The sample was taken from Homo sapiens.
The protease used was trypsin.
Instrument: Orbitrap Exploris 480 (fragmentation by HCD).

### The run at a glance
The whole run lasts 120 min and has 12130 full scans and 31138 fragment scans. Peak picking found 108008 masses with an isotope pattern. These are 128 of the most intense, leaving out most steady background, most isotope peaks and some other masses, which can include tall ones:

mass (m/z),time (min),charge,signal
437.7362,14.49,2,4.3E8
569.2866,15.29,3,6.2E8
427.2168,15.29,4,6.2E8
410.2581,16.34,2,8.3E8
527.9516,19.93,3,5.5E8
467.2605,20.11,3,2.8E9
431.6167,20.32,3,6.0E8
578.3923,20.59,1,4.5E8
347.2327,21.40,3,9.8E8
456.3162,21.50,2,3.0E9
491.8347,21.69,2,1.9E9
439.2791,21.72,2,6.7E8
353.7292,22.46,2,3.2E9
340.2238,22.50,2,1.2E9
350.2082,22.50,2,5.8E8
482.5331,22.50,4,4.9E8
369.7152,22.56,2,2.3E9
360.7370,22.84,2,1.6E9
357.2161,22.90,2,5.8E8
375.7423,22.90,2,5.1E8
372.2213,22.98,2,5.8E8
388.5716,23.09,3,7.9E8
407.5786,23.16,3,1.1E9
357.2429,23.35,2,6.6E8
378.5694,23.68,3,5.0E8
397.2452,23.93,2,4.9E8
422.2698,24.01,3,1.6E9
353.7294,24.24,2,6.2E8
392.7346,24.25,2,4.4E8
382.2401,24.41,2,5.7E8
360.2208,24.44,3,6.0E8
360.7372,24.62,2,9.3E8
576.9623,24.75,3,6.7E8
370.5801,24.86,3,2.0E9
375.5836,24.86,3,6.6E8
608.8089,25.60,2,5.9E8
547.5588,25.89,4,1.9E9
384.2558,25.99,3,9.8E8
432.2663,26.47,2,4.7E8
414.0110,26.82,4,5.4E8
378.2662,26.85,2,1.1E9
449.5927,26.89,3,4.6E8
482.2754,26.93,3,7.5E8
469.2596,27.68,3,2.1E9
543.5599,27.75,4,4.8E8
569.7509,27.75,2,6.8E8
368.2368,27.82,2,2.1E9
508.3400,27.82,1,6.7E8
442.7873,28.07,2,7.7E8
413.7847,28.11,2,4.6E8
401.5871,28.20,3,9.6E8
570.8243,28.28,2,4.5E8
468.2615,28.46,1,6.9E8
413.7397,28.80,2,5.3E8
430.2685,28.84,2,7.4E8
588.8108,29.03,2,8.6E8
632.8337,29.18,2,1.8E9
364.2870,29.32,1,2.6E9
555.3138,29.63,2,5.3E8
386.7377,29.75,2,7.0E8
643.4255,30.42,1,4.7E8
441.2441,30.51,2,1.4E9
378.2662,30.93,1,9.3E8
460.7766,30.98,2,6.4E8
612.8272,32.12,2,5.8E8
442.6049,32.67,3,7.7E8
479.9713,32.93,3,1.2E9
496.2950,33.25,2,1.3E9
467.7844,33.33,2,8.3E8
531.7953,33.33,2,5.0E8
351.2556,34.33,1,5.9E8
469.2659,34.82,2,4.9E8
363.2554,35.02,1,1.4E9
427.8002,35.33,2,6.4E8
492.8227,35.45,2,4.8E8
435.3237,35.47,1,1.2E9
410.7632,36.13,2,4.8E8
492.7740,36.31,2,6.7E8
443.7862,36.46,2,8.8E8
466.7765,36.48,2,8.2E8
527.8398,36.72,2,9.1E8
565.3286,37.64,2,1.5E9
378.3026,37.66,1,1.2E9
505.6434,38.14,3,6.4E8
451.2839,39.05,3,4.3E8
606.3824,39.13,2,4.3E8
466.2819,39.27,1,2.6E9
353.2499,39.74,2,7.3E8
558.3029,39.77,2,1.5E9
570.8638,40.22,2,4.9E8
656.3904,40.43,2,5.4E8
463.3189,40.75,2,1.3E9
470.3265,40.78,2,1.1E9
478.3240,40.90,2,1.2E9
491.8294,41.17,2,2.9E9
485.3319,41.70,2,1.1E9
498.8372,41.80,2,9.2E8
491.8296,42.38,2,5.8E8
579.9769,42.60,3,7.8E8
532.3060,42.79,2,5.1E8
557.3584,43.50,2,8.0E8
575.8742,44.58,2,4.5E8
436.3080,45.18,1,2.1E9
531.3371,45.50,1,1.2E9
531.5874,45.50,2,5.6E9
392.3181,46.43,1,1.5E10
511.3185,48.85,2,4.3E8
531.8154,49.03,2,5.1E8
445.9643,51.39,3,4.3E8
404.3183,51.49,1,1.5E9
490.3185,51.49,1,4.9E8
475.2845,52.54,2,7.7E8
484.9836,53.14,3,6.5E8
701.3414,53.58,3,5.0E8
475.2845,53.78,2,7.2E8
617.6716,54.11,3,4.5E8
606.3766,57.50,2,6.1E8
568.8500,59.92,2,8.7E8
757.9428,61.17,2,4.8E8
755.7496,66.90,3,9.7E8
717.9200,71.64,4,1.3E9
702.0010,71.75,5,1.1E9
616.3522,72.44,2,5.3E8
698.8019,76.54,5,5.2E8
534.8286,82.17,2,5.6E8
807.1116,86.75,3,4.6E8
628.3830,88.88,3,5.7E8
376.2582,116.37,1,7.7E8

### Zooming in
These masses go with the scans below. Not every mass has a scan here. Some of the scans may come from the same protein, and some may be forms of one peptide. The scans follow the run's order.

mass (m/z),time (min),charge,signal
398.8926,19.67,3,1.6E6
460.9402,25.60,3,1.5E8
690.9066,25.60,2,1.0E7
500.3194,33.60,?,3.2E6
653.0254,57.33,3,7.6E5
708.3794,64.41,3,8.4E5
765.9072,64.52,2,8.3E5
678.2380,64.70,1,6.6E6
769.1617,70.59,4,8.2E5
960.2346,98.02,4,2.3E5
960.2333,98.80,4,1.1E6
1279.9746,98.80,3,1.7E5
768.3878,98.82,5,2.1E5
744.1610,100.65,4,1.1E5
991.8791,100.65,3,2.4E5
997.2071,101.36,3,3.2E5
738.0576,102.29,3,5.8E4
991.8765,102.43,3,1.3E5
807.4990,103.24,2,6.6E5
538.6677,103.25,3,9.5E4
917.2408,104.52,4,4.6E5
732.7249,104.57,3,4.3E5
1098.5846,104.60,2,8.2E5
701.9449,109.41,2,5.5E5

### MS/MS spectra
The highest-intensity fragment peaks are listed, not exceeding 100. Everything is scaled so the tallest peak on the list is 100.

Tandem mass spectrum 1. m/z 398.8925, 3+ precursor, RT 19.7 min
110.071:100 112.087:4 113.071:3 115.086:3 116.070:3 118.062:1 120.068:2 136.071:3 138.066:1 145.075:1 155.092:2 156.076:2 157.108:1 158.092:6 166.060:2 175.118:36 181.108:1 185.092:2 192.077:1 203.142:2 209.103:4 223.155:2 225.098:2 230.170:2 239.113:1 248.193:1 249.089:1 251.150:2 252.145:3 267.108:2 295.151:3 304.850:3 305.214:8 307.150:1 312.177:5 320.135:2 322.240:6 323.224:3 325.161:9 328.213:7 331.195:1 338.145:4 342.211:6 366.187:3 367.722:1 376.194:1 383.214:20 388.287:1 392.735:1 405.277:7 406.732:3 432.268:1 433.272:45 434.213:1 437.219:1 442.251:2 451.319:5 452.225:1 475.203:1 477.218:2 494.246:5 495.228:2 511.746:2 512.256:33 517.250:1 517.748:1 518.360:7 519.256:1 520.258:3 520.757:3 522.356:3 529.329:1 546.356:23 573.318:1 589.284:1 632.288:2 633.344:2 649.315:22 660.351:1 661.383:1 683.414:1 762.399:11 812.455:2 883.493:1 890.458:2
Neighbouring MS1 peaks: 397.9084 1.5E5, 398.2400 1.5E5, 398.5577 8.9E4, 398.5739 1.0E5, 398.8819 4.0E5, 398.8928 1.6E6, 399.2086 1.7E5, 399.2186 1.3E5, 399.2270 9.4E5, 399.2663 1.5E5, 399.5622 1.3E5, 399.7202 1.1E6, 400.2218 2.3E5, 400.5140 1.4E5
Peptide call: [TMTpro]-QLHEAHR, 0.99
Protein: Dystrophin (DMD, P11532)
Peaks accounted for:
ion	m/z
imm H	110.071
b1	433.272
y1	175.118
y4	512.256
b2	546.356
y5	649.315
y3	383.214
y6	762.399
y5²⁺	325.161
cleaved tag	305.214
a1	405.277
a2	518.360
b3²⁺	342.211
y1-NH3	158.092
y2	312.177
y4-H2O	494.246
int(AH)	209.103
imm R-NH3	112.087
int(HEA)	338.145
y2-NH3	295.151
y3-NH3	366.187
b4²⁺	406.732
int(HE)	267.108
int(HEA-H2O)	320.135
y4-NH3	495.228
y5-NH3	632.288
int(LH)	251.150
b4	812.455
int(LH-CO)	223.155
b5²⁺	442.251
y1-H2O	157.108
int(HEAH)	475.203
int(HE-CO)	239.113
b3	683.414
b2-NH3	529.329
b5	883.493
int(AH-CO)	181.108

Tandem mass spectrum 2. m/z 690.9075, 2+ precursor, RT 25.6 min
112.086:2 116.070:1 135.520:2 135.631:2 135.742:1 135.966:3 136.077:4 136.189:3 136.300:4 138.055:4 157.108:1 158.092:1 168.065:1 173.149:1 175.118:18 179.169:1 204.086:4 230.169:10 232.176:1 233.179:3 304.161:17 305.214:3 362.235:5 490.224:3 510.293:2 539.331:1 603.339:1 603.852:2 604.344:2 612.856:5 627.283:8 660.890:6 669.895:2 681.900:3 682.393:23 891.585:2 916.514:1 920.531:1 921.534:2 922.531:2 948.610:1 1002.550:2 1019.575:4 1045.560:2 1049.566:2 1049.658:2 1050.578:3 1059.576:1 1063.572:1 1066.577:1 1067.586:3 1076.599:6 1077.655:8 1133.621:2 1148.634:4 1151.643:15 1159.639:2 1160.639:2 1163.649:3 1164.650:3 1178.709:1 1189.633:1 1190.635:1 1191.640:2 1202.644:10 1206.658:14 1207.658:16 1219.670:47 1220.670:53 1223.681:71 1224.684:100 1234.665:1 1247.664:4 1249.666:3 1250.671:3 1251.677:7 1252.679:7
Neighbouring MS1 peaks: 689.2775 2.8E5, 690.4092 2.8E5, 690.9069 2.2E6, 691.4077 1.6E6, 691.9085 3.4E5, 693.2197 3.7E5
Peptide call: [TMTpro]-GPK[TMTpro]GEER, 0.99
Protein: Filamin-A (FLNA, P21333)
Peaks accounted for:
ion	m/z
prec-NH3²⁺	682.393
y1	175.118
y2	304.161
b5	1077.655
b1	362.235
y6	1019.575
cleaved tag	305.214
y4	490.224
prec-H2O²⁺	681.900
a5	1049.658
y6-NH3	1002.550
b6²⁺	603.852
y6²⁺	510.293
y5	922.531
b3	891.585
imm R-NH3	112.086
b4	948.610
y1-H2O	157.108
b5²⁺	539.331
y1-NH3	158.092

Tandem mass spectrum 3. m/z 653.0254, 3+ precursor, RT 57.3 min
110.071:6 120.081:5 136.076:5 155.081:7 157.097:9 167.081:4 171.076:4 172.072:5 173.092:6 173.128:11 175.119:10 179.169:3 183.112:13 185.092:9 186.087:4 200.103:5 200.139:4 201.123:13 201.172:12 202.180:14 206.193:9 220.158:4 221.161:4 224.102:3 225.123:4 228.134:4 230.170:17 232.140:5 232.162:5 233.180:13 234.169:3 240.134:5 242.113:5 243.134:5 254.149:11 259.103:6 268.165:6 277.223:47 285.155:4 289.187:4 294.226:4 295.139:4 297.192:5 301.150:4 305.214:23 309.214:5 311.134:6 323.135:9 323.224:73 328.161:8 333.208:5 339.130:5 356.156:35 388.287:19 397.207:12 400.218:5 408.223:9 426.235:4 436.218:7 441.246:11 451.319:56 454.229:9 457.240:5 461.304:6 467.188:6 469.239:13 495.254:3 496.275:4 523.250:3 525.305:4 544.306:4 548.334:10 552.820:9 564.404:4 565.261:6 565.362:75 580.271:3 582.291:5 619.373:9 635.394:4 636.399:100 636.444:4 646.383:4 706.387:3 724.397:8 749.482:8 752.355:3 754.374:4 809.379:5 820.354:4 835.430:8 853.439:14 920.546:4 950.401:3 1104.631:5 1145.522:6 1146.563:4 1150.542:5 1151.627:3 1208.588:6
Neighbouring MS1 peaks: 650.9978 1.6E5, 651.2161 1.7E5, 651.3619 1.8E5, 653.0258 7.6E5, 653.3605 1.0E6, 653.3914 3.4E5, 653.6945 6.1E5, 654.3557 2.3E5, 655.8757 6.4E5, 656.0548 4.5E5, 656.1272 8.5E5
Peptide call: VTAQGPGLEPSGNIANK[TMTpro], 0.99
Protein: Filamin-A (FLNA, P21333)
Peaks accounted for:
ion	m/z
y3	636.399
y2	565.362
y1	451.319
int(PSGN)	356.156
cleaved tag	305.214
b9	853.439
b2-H2O	183.112
int(PSGNI)	469.239
b2	201.123
int(PGLE)	397.207
b3-H2O	254.149
a2	173.128
y2-NH3	548.334
y3-NH3	619.373
y8²⁺	552.820
b9-H2O	835.430
b8	724.397
y4	749.482
int(SGN)	259.103
int(PGL)	268.165
b13	1208.588
b4	400.218
int(PSG)	242.113
y8	1104.631
b5	457.240
y6	920.546
int(TAQ)	301.150
int(GNI)	285.155
y8-NH3²⁺	544.306
int(PSG-H2O)	224.102
b8-H2O	706.387

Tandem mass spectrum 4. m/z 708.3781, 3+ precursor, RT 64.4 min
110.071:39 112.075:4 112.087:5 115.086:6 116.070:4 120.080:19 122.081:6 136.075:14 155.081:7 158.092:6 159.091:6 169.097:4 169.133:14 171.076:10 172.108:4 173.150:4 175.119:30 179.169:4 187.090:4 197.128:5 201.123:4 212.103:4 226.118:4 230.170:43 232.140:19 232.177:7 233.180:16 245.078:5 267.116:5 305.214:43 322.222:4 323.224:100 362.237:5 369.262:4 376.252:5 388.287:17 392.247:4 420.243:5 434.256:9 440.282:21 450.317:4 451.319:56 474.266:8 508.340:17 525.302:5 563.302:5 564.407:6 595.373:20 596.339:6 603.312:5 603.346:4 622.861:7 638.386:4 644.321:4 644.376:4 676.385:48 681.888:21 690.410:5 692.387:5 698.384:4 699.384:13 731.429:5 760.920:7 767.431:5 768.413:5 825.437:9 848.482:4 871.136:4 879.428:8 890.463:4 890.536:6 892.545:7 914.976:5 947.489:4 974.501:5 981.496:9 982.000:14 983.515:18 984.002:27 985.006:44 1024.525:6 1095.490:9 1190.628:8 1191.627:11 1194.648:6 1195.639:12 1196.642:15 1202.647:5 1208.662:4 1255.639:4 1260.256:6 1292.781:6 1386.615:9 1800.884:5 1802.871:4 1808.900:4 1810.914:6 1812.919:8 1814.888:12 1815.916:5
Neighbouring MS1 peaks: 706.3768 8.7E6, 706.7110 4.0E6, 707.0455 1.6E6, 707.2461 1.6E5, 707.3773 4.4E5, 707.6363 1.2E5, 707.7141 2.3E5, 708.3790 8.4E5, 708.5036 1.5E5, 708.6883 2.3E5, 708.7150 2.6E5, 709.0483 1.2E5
Peptide call: [TMTpro]-K[TMTpro]YQSEFEEIEGR, 0.90
Protein: Dystrophin (DMD, P11532)
Peaks accounted for:
ion	m/z
cleaved tag	305.214
y1	175.119
imm F	120.080
y2	232.140
imm Y	136.075
y11	1386.615
b8²⁺	825.437
y9	1095.490
y4	474.266
y7	879.428
b5²⁺	622.861
b7²⁺	760.920
y1-NH3	158.092
y5	603.312
imm R-NH3	112.087
b1²⁺	369.262

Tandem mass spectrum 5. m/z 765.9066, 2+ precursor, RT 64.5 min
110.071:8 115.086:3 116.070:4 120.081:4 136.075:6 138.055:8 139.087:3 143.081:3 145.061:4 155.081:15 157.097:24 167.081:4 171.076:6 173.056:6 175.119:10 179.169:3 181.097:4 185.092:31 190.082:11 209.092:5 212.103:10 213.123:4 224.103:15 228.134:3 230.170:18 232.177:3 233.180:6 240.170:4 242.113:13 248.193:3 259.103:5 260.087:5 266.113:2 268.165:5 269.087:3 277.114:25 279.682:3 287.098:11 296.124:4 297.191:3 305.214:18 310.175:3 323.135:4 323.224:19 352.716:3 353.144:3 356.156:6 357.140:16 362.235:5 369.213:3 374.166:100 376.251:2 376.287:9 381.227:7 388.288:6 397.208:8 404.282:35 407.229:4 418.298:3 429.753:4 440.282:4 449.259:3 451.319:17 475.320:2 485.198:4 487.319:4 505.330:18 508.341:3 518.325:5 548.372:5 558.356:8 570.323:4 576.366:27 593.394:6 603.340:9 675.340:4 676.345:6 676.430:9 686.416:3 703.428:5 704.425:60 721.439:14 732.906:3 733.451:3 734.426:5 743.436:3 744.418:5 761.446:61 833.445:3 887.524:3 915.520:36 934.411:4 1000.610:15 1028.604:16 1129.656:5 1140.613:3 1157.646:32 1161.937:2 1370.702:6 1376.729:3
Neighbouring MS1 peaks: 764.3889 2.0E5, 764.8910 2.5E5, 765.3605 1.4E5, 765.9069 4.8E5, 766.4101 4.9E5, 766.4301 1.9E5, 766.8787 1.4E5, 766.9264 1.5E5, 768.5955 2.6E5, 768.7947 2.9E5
Peptide call: [TMTpro]-VTAQGPGLEPSGN, 0.99
Protein: Filamin-A (FLNA, P21333)
Peaks accounted for:
ion	m/z
y4	374.166
b5	761.446
b4	704.425
b7	915.520
b1	404.282
b9	1157.646
int(PS)	185.092
b3	576.366
y3	277.114
int(PS-CO)	157.097
cleaved tag	305.214
b2	505.330
b8	1028.604
y4-NH3	357.140
int(GP)	155.081
int(PSG-H2O)	224.103
a8	1000.610
int(PSG)	242.113
y2	190.082
int(GPG)	212.103
a4	676.430
a1	376.287
b3-H2O	558.356
int(PGLE)	397.208
y2-NH3	173.056
y4-H2O	356.156
a3	548.372
a9	1129.656
y3-H2O	259.103
b5-NH3	744.418
int(PGL)	268.165
y3-NH3	260.087
y5-H2O	485.198
int(SG)	145.061
int(PS-H2O)	167.081
b2-H2O	487.319
b4-H2O	686.416
a5	733.451
b5-H2O	743.436
b9-NH3	1140.613
a7	887.524

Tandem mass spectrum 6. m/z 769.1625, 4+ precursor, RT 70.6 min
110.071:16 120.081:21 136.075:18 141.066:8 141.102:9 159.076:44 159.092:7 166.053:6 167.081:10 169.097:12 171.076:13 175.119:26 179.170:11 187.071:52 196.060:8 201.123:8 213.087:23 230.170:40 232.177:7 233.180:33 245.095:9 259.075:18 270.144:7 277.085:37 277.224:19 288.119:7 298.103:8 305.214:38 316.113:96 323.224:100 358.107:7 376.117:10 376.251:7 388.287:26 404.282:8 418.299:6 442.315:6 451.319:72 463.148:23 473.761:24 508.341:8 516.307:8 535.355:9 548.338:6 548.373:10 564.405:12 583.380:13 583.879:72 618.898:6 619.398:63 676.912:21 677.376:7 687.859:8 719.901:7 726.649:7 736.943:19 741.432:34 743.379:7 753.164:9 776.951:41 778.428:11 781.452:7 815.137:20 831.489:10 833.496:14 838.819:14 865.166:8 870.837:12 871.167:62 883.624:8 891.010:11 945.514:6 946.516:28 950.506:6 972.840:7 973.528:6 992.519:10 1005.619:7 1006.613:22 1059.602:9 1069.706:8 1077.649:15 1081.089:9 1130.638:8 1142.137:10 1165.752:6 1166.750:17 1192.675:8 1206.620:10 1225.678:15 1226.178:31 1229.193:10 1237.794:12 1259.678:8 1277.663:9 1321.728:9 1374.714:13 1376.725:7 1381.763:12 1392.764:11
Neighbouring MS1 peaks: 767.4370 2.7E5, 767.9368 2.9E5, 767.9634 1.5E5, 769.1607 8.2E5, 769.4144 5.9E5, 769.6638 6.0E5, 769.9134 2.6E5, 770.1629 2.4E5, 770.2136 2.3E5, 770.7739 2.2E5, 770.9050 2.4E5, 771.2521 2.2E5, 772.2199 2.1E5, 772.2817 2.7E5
Peptide call: DAEM[Oxidation]PATEK[TMTpro]DLAEDAPWK[TMTpro]K[TMTpro], 0.95
Protein: Filamin-A (FLNA, P21333)
Peaks accounted for:
ion	m/z
b3	316.113
y1	451.319
y4²⁺	583.879
y5²⁺	619.398
y15³⁺	871.167
b2	187.071
a2	159.076
y8²⁺	776.951
cleaved tag	305.214
int(EM[Oxidation])	277.085
y7²⁺	741.432
int(PATEK[TMTpro]D)	946.516
b4	463.148
y6²⁺	676.912
y13³⁺	815.137
int(EM[Oxidation]-H2O)	259.075
y4	1166.750
y9²⁺	833.496
y14³⁺	838.819
y5	1237.794
int(PA)	169.097
y10²⁺	891.010
int(TEK[TMTpro]D)	778.428
int(PATEK[TMTpro])	831.489
prec-CH4SO⁴⁺	753.164
int(PA-CO)	141.102
y3²⁺	535.355
int(M[Oxidation]P)	245.095
b3-H2O	298.103
y3	1069.706
y2	883.624
y12³⁺	781.452
a3	288.119
imm W	159.092
int(PAT)	270.144
int(EK[TMTpro]D)	677.376
y2²⁺	442.315
int(K[TMTpro]D)	548.338

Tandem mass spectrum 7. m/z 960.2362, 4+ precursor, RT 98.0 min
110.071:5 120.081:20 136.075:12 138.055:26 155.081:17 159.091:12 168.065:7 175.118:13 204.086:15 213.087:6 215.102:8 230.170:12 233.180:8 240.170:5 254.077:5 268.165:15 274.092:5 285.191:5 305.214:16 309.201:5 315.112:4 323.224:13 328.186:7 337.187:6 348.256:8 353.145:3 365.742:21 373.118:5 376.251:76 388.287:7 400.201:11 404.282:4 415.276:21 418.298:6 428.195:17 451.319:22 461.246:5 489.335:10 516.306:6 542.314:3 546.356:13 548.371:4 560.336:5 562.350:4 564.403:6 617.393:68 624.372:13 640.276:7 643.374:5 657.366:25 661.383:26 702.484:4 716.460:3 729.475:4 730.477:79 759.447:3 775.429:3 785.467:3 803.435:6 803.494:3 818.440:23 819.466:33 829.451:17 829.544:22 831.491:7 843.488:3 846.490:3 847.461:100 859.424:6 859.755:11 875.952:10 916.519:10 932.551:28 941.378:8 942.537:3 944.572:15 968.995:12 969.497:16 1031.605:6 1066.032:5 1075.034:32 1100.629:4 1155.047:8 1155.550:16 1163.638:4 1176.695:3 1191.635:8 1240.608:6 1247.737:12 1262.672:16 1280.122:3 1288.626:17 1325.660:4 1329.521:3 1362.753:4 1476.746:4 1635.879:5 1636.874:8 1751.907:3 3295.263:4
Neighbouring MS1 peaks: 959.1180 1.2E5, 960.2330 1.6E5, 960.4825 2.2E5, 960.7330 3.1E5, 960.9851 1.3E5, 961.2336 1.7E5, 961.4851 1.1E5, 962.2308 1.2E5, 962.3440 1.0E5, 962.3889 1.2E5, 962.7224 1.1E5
Peptide call: [TMTpro]-ALGALVDSC[Carbamidomethyl]APGLC[Carbamidomethyl]PDWDSWDASK[TMTpro]PVTNAR, 0.99
Protein: Filamin-A (FLNA, P21333)
Peaks accounted for:
ion	m/z
b5	730.477
b1	376.251
b4	617.393
y16²⁺	1075.034
y6	657.366
y12²⁺	818.440
b6	829.544
y20²⁺	1288.626
int(PG)	155.081
int(PGLC[Carbamidomethyl])	428.195
cleaved tag	305.214
y14²⁺+i	969.497
b10	1262.672
y17²⁺+i	1155.550
int(PGL)	268.165
b7	944.572
b3	546.356
y9²⁺	624.372
y1	175.118
y9	1247.737
imm W	159.091
y14²⁺	968.995
y20³⁺+i	859.755
b2	489.335
y13²⁺	875.952
a1	348.256
b9	1191.635
y12+i	1636.874
int(VD)	215.102
y17²⁺	1155.047
int(LVD)	328.186
int(PGLC[Carbamidomethyl]PD)	640.276
int(PD)	213.087
b8	1031.605
y20³⁺	859.424
int(C[Carbamidomethyl]PD)	373.118
y12	1635.879
y4	461.246
y16-H2O²⁺	1066.032
a5	702.484
y10	1362.753
a9	1163.638
int(SK[TMTpro]PV)	716.460
y8	1176.695
y20-NH3²⁺	1280.122

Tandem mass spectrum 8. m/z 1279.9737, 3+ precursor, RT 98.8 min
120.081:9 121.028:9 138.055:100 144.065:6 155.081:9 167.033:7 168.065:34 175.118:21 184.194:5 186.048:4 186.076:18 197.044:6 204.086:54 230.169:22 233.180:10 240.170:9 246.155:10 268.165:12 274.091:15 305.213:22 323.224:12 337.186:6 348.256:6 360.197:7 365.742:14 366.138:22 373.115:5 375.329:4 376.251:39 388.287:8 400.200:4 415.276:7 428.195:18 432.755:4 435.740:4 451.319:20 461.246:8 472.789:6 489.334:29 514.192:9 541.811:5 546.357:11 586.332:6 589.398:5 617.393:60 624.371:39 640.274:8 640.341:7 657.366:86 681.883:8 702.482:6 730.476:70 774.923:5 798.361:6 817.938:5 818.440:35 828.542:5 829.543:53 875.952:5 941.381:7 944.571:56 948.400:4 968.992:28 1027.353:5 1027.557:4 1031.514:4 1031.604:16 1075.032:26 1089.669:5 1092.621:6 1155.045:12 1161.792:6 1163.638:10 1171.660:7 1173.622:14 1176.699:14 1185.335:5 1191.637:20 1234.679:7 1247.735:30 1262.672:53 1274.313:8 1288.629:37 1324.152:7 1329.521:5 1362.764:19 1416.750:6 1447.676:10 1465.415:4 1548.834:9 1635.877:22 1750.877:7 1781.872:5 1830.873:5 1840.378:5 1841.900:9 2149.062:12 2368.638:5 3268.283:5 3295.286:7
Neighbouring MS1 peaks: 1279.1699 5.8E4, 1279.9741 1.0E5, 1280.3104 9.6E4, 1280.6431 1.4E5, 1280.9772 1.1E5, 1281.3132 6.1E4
Same neutral mass as scan 7, in a different charge state. Recurring here: scan 7's y10, y12, y12²⁺, y13²⁺, y14²⁺, y16²⁺, y17²⁺ and y20²⁺.
Peptide call: [TMTpro]-ALGALVDSC[Carbamidomethyl]APGLC[Carbamidomethyl]PDWDSWDASK[TMTpro]PVTNAR, 0.99
Protein: Filamin-A (FLNA, P21333)
Peaks accounted for:
ion	m/z
y6	657.366
b5	730.476
b4	617.393
b7	944.571
b6	829.543
b10	1262.672
b1	376.251
y9²⁺	624.371
y20²⁺	1288.629
y12²⁺	818.440
y9	1247.735
b2	489.334
y14²⁺	968.992
y16²⁺	1075.032
y12	1635.877
cleaved tag	305.213
y1	175.118
b9	1191.637
y10	1362.764
int(PGLC[Carbamidomethyl])	428.195
b8	1031.604
y8	1176.699
b9-H2O	1173.622
int(PGL)	268.165
y17²⁺	1155.045
y16	2149.062
b3	546.357
a9	1163.638
y2	246.155
y23²⁺	1447.676
int(PG)	155.081
int(PDWD)	514.192
y11	1548.834
int(PGLC[Carbamidomethyl]PD)	640.274
y10²⁺	681.883
y4	461.246
y21²⁺	1324.152
a10	1234.679
y6-NH3	640.341
y3	360.197
a5	702.482
b12	1416.750
a1	348.256
y7	1089.669
a4	589.398
int(C[Carbamidomethyl]PD)	373.115
y11²⁺	774.923
y13²⁺	875.952

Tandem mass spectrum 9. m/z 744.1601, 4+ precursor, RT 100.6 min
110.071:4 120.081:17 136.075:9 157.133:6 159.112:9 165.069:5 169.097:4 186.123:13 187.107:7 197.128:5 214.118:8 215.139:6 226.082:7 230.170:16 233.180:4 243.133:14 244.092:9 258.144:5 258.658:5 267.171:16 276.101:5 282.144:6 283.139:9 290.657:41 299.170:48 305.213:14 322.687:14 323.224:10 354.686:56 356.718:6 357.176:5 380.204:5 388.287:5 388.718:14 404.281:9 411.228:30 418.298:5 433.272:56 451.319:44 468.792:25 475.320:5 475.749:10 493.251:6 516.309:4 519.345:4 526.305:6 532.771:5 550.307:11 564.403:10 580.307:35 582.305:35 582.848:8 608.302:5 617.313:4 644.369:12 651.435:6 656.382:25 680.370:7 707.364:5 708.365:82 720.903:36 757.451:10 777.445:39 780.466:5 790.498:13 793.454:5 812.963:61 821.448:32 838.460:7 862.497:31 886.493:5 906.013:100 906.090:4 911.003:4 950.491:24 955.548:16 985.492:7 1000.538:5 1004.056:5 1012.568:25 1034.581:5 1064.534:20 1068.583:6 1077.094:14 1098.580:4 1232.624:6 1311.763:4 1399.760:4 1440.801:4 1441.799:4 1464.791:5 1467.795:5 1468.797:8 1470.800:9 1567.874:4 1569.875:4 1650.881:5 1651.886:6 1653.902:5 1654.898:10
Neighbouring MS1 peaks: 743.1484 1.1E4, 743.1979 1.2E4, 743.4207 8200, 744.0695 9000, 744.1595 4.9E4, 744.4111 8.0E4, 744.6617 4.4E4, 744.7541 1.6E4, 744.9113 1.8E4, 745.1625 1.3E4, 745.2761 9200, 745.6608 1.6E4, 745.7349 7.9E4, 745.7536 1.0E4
Peptide call: [TMTpro]-QM[Oxidation]QLENVSVALEFLDRESIK[TMTpro], 0.99
Protein: Filamin-A (FLNA, P21333) (or a close relative)
Peaks accounted for:
ion	m/z
y13²⁺	906.013
b3	708.365
y11²⁺	812.963
b1	433.272
y1	451.319
y10²⁺	777.445
y9²⁺	720.903
b2	580.307
b4	821.448
y12²⁺	862.497
y8²⁺	656.382
y5²⁺	468.792
y15²⁺	1012.568
b5	950.491
b6	1064.534
imm F	120.081
y14²⁺	955.548
int(LE)	243.133
y16²⁺	1077.094
cleaved tag	305.213
int(NV-CO)	186.123
b3-CH4SO	644.369
y2	564.403
b4-CH4SO	757.451
int(VS-CO)	159.112
int(EN)	244.092
int(NV)	214.118
y7²⁺	582.848
int(EN-H2O)	226.082
a3	680.370
int(VS)	187.107
y3	651.435
y6²⁺	526.305
int(LE-CO)	215.139
b8-H2O	1232.624
y16-NH3²⁺	1068.583
int(LEN)	357.176
b6-CH4SO	1000.538
int(SVA)	258.144
y15-NH3²⁺	1004.056
a4	793.454
b5-CH4SO	886.493
y6-NH3	1034.581
int(M[Oxidation]Q)	276.101
y8	1311.763
int(VS-H2O)	169.097
y9+i	1441.799
b2-CH4SO	516.309
y9	1440.801

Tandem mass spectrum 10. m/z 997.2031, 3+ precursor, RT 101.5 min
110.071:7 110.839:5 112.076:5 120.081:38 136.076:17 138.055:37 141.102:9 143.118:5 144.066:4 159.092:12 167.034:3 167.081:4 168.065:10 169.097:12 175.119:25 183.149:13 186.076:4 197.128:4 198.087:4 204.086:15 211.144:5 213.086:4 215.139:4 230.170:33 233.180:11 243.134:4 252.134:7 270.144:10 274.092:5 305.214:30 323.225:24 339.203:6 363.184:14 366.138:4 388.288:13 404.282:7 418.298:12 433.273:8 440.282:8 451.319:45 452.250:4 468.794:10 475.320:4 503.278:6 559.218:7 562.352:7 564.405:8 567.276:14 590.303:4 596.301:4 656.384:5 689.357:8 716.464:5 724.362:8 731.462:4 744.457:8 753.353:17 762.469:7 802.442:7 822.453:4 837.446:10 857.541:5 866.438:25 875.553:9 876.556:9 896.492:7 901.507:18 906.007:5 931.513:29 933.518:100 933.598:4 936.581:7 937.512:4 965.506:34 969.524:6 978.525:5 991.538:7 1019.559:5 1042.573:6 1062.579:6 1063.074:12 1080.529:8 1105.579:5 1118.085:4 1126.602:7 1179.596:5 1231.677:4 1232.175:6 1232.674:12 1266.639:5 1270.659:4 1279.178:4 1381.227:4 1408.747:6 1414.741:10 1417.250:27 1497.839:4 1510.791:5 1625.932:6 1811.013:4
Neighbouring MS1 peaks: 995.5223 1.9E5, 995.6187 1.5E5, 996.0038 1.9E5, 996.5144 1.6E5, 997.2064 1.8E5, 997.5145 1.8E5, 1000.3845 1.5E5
Compared with scan 9, this peptide measures about 15.98 Da heavier. Shared peaks include scan 9's b1, y1, y2, y5²⁺, y8²⁺ and y13²⁺. Moved by the same mass: that scan's b6 to 1080.529.
Peptide call: [TMTpro]-QM[Dioxidation]QLENVSVALEFLDRESIK[TMTpro], 0.90
Protein: Filamin-A (FLNA, P21333) (or a close relative)
Peaks accounted for:
ion	m/z
y1	451.319
imm F	120.081
cleaved tag	305.214
y5²⁺	468.794
b4	837.446
b1	433.273
b6	1080.529
y2	564.405
b3	724.362
prec-NH3³⁺	991.538
y4-H2O	762.469
y5	936.581
y13²⁺	906.007
y8²⁺	656.384
b7	1179.596
b16²⁺	1105.579
b8	1266.639
y19-NH3²⁺	1270.659
b2	596.301
y13	1811.013
y19²⁺	1279.178

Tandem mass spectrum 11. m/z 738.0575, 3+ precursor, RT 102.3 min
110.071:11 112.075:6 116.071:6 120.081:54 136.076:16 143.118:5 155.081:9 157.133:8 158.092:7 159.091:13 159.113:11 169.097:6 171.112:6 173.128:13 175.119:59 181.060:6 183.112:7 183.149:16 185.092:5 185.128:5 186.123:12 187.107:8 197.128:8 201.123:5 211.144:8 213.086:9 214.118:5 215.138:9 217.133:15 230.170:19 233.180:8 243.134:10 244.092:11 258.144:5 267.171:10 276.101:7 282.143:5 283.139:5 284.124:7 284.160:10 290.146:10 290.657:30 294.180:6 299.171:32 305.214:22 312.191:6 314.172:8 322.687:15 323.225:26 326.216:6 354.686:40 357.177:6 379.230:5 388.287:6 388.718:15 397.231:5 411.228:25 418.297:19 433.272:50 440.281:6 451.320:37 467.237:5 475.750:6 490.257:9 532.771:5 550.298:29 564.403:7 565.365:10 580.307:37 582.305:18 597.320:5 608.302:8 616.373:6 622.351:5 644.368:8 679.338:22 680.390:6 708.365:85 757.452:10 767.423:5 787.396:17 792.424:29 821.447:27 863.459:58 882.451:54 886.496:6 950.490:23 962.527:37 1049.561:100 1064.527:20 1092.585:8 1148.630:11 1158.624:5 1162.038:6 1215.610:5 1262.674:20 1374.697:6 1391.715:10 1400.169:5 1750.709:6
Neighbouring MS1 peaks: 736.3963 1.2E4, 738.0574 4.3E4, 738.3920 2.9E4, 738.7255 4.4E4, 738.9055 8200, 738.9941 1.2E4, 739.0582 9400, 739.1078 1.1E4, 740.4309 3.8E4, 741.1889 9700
Compared with scan 9, the neutral mass is about 761.46 Da lighter. The peaks in common include scan 9's b1, b2, b3, b4, b5 and b6. Moved by the same mass: scan 9's y8 to 550.298 (y4 here), y9 to 679.338 (y5 here).
Peptide call: [TMTpro]-QM[Oxidation]QLENVSVALEFLDR, 0.99
Protein: Filamin-A (FLNA, P21333) (or a close relative)
Peaks accounted for:
ion	m/z
y9	1049.561
b3	708.365
y1	175.119
y7	863.459
imm F	120.081
b1	433.272
b2	580.307
y8	962.527
y6	792.424
y4	550.298
b4	821.447
b5	950.490
y5	679.338
cleaved tag	305.214
y11	1262.674
b6	1064.527
int(NV-CO)	186.123
int(VS-CO)	159.113
y10	1148.630
int(EN)	244.092
y2	290.146
y12	1391.715
b4-CH4SO	757.452
int(LE)	243.134
int(LE-CO)	215.138
b3-CH4SO	644.368
int(AL-CO)	157.133
int(ALE)	314.172
int(VS)	187.107
y1-NH3	158.092
int(M[Oxidation]Q)	276.101
int(VA)	171.112
b5-CH4SO	886.496
y12-NH3	1374.697
int(LEN)	357.177
int(VS-H2O)	169.097
int(AL)	185.128
int(SVA)	258.144
int(VA-CO)	143.118
int(NV)	214.118

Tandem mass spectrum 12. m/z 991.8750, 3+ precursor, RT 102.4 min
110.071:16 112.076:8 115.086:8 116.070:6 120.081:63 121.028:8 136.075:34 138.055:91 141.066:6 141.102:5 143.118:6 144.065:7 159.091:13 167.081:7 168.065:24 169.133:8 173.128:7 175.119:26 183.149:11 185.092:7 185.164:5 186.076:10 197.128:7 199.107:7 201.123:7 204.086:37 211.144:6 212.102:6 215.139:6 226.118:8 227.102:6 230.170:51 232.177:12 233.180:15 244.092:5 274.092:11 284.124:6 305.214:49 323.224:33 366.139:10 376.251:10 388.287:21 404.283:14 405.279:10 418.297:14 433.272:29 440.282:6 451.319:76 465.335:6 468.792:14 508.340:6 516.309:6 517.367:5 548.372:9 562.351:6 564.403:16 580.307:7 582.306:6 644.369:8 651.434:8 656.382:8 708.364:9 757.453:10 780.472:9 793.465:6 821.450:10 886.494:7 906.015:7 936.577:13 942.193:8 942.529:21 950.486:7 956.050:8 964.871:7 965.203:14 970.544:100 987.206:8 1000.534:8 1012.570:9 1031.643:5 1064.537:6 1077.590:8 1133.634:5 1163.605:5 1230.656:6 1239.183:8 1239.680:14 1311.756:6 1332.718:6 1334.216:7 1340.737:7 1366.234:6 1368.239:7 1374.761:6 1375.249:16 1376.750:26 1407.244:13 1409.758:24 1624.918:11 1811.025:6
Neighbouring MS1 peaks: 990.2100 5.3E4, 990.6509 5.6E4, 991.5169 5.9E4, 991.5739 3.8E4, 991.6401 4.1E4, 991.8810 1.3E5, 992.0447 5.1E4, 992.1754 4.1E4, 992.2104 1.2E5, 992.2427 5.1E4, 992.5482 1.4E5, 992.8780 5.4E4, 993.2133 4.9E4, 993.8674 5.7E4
Same neutral mass as scan 9, at another charge, but 2 min later. The peaks in common include that scan's y1, y2, y3, y5²⁺, y8, y8²⁺, y13²⁺ and y15²⁺.
Peptide call: [TMTpro]-QM[Oxidation]QLENVSVALEFLDRESIK[TMTpro], 0.99
Protein: Filamin-A (FLNA, P21333) (or a close relative)
Peaks accounted for:
ion	m/z
prec-CH4SO³⁺	970.544
y1	451.319
imm F	120.081
cleaved tag	305.214
b1	433.272
y2	564.403
y5²⁺	468.792
y5	936.577
y11	1624.918
b4	821.450
a1	405.279
b4-CH4SO	757.453
y15²⁺	1012.570
b3	708.364
y4	780.472
b6-CH4SO	1000.534
y3	651.434
b3-CH4SO	644.369
y8²⁺	656.382
b5	950.486
y13²⁺	906.015
b2	580.307
b5-CH4SO	886.494
y8	1311.756
y13	1811.025
b6	1064.537
b2-CH4SO	516.309
y17²⁺	1133.634
b7	1163.605

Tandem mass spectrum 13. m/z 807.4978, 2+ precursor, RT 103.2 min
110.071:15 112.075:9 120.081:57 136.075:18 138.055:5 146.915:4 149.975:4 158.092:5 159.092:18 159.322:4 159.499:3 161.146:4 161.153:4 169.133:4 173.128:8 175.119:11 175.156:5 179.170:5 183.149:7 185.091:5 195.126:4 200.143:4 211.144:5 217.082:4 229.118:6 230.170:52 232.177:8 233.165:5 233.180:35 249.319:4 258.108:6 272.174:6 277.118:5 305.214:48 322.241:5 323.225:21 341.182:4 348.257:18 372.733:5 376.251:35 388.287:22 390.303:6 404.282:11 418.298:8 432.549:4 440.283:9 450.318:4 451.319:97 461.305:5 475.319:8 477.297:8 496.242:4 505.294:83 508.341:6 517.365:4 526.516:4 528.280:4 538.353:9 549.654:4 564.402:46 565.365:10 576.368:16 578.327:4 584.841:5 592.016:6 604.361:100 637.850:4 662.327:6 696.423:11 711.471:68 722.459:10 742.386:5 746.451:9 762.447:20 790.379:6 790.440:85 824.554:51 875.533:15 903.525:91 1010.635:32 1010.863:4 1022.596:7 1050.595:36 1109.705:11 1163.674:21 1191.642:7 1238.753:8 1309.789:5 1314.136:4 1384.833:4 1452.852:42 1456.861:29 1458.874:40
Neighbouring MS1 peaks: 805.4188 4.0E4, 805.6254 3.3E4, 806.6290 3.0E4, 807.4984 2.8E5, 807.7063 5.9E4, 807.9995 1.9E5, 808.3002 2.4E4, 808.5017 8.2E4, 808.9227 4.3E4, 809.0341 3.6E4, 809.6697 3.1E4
Peptide call: [TMTpro]-AEVWLFLK[TMTpro], 0.99
Protein: Inhibin beta A chain (INHBA, P08476)
Peaks accounted for:
ion	m/z
b3	604.361
y1	451.319
b5	903.525
b4	790.440
b2	505.294
y3	711.471
imm F	120.081
y4	824.554
cleaved tag	305.214
y2	564.402
b6	1050.595
b1	376.251
y5	1010.635
b7	1163.674
a4	762.447
a1	348.257
imm W	159.092
a3	576.368
a5	875.533
y6	1109.705
a2	477.297
y7	1238.753
a6	1022.596
int(EV)	229.118
int(EVWL)	528.280

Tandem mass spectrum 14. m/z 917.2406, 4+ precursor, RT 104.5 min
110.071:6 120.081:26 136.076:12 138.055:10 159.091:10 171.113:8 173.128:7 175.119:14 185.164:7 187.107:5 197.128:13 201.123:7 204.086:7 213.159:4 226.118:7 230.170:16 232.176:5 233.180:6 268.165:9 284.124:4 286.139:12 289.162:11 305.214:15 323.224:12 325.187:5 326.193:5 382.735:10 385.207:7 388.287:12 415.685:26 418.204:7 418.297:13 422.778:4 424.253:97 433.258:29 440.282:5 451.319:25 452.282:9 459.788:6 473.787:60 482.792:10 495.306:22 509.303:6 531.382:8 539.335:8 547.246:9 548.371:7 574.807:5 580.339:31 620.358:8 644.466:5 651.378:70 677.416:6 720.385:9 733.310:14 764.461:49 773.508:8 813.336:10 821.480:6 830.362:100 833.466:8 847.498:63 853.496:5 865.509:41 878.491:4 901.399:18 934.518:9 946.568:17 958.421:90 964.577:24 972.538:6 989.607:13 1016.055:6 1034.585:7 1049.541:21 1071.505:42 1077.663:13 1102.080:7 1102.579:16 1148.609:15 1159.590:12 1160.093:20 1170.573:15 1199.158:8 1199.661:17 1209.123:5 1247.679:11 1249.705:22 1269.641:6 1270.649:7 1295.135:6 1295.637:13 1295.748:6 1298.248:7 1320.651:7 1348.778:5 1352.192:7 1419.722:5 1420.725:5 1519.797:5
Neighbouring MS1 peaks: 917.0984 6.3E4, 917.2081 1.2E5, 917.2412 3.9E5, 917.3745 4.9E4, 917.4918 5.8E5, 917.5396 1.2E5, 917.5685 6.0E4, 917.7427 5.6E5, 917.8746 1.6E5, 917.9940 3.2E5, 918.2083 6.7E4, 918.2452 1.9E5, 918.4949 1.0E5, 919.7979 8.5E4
Peptide call: [TMTpro]-FGAALTVLGDVN[Deamidated]GDK[TMTpro]LTDVVIGAPGEEENR, 0.95
Protein: Integrin alpha-X (ITGAX, P20702)
Peaks accounted for:
ion	m/z
y7	830.362
y9	958.421
b4	651.378
b6-H2O	847.498
b5	764.461
y10	1071.505
b6	865.509
b3	580.339
imm F	120.081
y7²⁺	415.685
b7	964.577
b10	1249.705
y19²⁺+i	1160.093
y8	901.399
b7-H2O	946.568
b18²⁺+i	1199.661
y18²⁺+i	1102.579
cleaved tag	305.214
y11	1170.573
y6	733.310
y1	175.119
b8	1077.663
y19²⁺	1159.590
int(LGD)	286.139
y2	289.162
y7-NH3	813.336
int(N[Deamidated]GDK[TMTpro])	720.385
b1	452.282
y4	547.246
b18²⁺	1199.158
int(LG)	171.113
y12+i	1270.649
int(TV-CO)	173.128
y18²⁺	1102.080
int(GAP)	226.118
int(TV)	201.123
int(VL-CO)	185.164
int(VLGD)	385.207
y3	418.204
b15²⁺	1034.585
y16²⁺	1016.055
y12	1269.641
b2	509.303
y20²⁺	1209.123
b11	1348.778
int(VL)	213.159
int(PGE)	284.124

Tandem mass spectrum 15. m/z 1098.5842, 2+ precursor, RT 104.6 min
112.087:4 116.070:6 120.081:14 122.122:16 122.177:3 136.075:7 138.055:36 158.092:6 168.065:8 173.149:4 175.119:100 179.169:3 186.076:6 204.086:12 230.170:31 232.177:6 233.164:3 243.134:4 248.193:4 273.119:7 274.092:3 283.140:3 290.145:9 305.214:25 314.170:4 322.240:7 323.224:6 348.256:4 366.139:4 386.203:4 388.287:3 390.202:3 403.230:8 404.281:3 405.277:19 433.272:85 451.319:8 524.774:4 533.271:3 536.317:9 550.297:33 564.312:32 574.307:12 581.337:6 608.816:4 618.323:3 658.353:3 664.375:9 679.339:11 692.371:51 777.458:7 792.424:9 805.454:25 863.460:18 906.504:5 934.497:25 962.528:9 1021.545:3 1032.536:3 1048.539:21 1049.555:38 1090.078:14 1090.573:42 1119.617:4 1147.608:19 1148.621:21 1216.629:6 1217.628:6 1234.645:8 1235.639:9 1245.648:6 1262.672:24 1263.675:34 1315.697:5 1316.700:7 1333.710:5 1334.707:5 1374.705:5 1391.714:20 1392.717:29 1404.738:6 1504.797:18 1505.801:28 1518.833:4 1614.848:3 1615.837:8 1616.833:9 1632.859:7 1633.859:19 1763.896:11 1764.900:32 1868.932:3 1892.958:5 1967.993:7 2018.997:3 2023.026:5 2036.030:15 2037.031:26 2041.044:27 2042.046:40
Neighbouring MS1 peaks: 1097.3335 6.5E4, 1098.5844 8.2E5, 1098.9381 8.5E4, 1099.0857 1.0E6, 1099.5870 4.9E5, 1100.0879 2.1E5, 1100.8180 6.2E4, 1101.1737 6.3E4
Against scan 11, this peptide measures about 16.00 Da lighter. Recurring here: that scan's y5, y6, y7, y8, y9, y10, y11 and y12. Moved by the same mass: that scan's b2 to 564.312, b3 to 692.371, b4 to 805.454, b5 to 934.497, b6 to 1048.539.
Peptide call: [TMTpro]-QMQLENVSVALEFLDR, 0.99
Protein: Filamin-A (FLNA, P21333) (or a close relative)
Peaks accounted for:
ion	m/z
y1	175.119
b1	433.272
b3	692.371
y9	1049.555
y11+i	1263.675
y4	550.297
b2	564.312
y12+i	1392.717
y13+i	1505.801
cleaved tag	305.214
b4	805.454
b5	934.497
y11	1262.672
b6	1048.539
y10	1148.621
y12	1391.714
a1	405.277
b7	1147.608
y7	863.460
y13	1504.797
prec-NH3²⁺	1090.078
imm F	120.081
y5	679.339
y15	1763.896
a3	664.375
a2	536.317
y14-NH3+i	1616.833
y8	962.528
y6	792.424
b8+i	1235.639
y2	290.145
y14-NH3	1615.837
y3	403.230
b8	1234.645
y2-NH3	273.119
y14	1632.859
a4	777.458
b9-H2O+i	1316.700
b10	1404.738
b8-H2O+i	1217.628
y11-NH3	1245.648
y1-NH3	158.092
b8-H2O	1216.629
b9+i	1334.707
a5	906.504
b9-H2O	1315.697
b9	1333.710
imm R-NH3	112.087
a7	1119.617
y3-NH3	386.203
int(LE)	243.134
int(ALE)	314.170
int(LEF)	390.202
y4-NH3	533.271
y14-H2O	1614.848
y9-NH3	1032.536

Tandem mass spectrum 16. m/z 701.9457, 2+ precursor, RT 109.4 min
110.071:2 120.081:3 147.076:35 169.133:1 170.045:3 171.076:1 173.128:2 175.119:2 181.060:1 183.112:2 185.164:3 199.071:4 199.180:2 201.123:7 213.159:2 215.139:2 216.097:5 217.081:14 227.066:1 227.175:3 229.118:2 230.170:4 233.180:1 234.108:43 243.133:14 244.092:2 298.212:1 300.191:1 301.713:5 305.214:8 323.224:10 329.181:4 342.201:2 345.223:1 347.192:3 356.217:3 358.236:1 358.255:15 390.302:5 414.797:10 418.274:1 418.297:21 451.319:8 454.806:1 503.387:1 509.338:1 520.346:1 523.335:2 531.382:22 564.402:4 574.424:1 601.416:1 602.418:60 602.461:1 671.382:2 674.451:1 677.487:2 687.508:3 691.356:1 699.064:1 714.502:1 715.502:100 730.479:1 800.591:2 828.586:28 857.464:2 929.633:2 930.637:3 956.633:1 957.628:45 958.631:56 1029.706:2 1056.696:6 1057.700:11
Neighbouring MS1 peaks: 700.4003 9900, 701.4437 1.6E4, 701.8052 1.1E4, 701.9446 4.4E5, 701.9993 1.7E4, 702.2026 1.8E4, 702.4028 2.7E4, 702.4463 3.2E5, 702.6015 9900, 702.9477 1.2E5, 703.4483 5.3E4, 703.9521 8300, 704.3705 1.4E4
Peptide call: [TMTpro]-LIALLEVLSQ, 0.99
Protein: Filamin-A (FLNA, P21333) (or a close relative)
Peaks accounted for:
ion	m/z
b4	715.502
b3	602.418
b6	957.628
y2	234.108
y1	147.076
b5	828.586
b2	531.382
b1	418.297
y2-NH3	217.081
int(LE)	243.133
cleaved tag	305.214
int(LS)	201.123
b7	1056.696
y2-H2O	216.097
a1	390.302
y3-H2O	329.181
int(LLE)	356.217
y3	347.192
a4	687.508
int(VL-CO)	185.164
int(LL)	227.175
int(EV)	229.118
int(LS-H2O)	183.112
int(LE-CO)	215.139
a6	929.633
int(LEV)	342.201
int(LL-CO)	199.180
a5	800.591
int(LS-CO)	173.128
int(VL)	213.159
a3	574.424
int(VLS)	300.191
a2	503.387
int(IAL)	298.212

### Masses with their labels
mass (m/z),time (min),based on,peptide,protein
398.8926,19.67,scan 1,[TMTpro]-QLHEAHR,DMD
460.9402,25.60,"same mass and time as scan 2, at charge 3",[TMTpro]-GPK[TMTpro]GEER,FLNA
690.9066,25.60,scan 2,[TMTpro]-GPK[TMTpro]GEER,FLNA
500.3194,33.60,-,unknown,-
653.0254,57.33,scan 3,VTAQGPGLEPSGNIANK[TMTpro],FLNA
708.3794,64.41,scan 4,[TMTpro]-K[TMTpro]YQSEFEEIEGR,DMD
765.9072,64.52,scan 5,[TMTpro]-VTAQGPGLEPSGN,FLNA
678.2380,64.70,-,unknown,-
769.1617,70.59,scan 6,DAEM[Oxidation]PATEK[TMTpro]DLAEDAPWK[TMTpro]K[TMTpro],FLNA
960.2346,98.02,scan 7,[TMTpro]-ALGALVDSC[Carbamidomethyl]APGLC[Carbamidomethyl]PDWDSWDASK[TMTpro]PVTNAR,FLNA
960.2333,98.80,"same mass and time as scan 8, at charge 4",[TMTpro]-ALGALVDSC[Carbamidomethyl]APGLC[Carbamidomethyl]PDWDSWDASK[TMTpro]PVTNAR,FLNA
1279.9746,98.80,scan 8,[TMTpro]-ALGALVDSC[Carbamidomethyl]APGLC[Carbamidomethyl]PDWDSWDASK[TMTpro]PVTNAR,FLNA
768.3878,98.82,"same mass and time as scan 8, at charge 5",[TMTpro]-ALGALVDSC[Carbamidomethyl]APGLC[Carbamidomethyl]PDWDSWDASK[TMTpro]PVTNAR,FLNA
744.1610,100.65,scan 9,[TMTpro]-QM[Oxidation]QLENVSVALEFLDRESIK[TMTpro],FLNA (or a close relative)
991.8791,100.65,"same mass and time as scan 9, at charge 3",[TMTpro]-QM[Oxidation]QLENVSVALEFLDRESIK[TMTpro],FLNA (or a close relative)
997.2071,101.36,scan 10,[TMTpro]-QM[Dioxidation]QLENVSVALEFLDRESIK[TMTpro],FLNA (or a close relative)
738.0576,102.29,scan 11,[TMTpro]-QM[Oxidation]QLENVSVALEFLDR,FLNA (or a close relative)
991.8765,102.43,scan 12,[TMTpro]-QM[Oxidation]QLENVSVALEFLDRESIK[TMTpro],FLNA (or a close relative)
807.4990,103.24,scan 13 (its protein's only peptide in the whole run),[TMTpro]-AEVWLFLK[TMTpro],INHBA (rests on one peptide)
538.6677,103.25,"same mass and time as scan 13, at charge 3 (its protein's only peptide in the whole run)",[TMTpro]-AEVWLFLK[TMTpro],INHBA (rests on one peptide)
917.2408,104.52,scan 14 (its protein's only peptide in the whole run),[TMTpro]-FGAALTVLGDVN[Deamidated]GDK[TMTpro]LTDVVIGAPGEEENR,ITGAX (rests on one peptide)
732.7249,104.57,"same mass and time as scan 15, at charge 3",[TMTpro]-QMQLENVSVALEFLDR,FLNA (or a close relative)
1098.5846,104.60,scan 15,[TMTpro]-QMQLENVSVALEFLDR,FLNA (or a close relative)
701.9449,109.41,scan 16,[TMTpro]-LIALLEVLSQ,FLNA (or a close relative)

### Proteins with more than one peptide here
- Scans 1 and 4: 2 peptides of Dystrophin (DMD, P11532). These scans cover residues 1017-1028 and 3037-3043 of its 3685 residues.
- Scans 2, 3, 5, 6, 7, 8, 9, 10, 11, 12, 15 and 16: 8 peptides of Filamin-A (FLNA, P21333). These scans cover residues 25-43, 77-86, 101-120, 197-226, 384-400 and 521-527 of its 2647 residues. 3 of the peptides could also come from a close relative.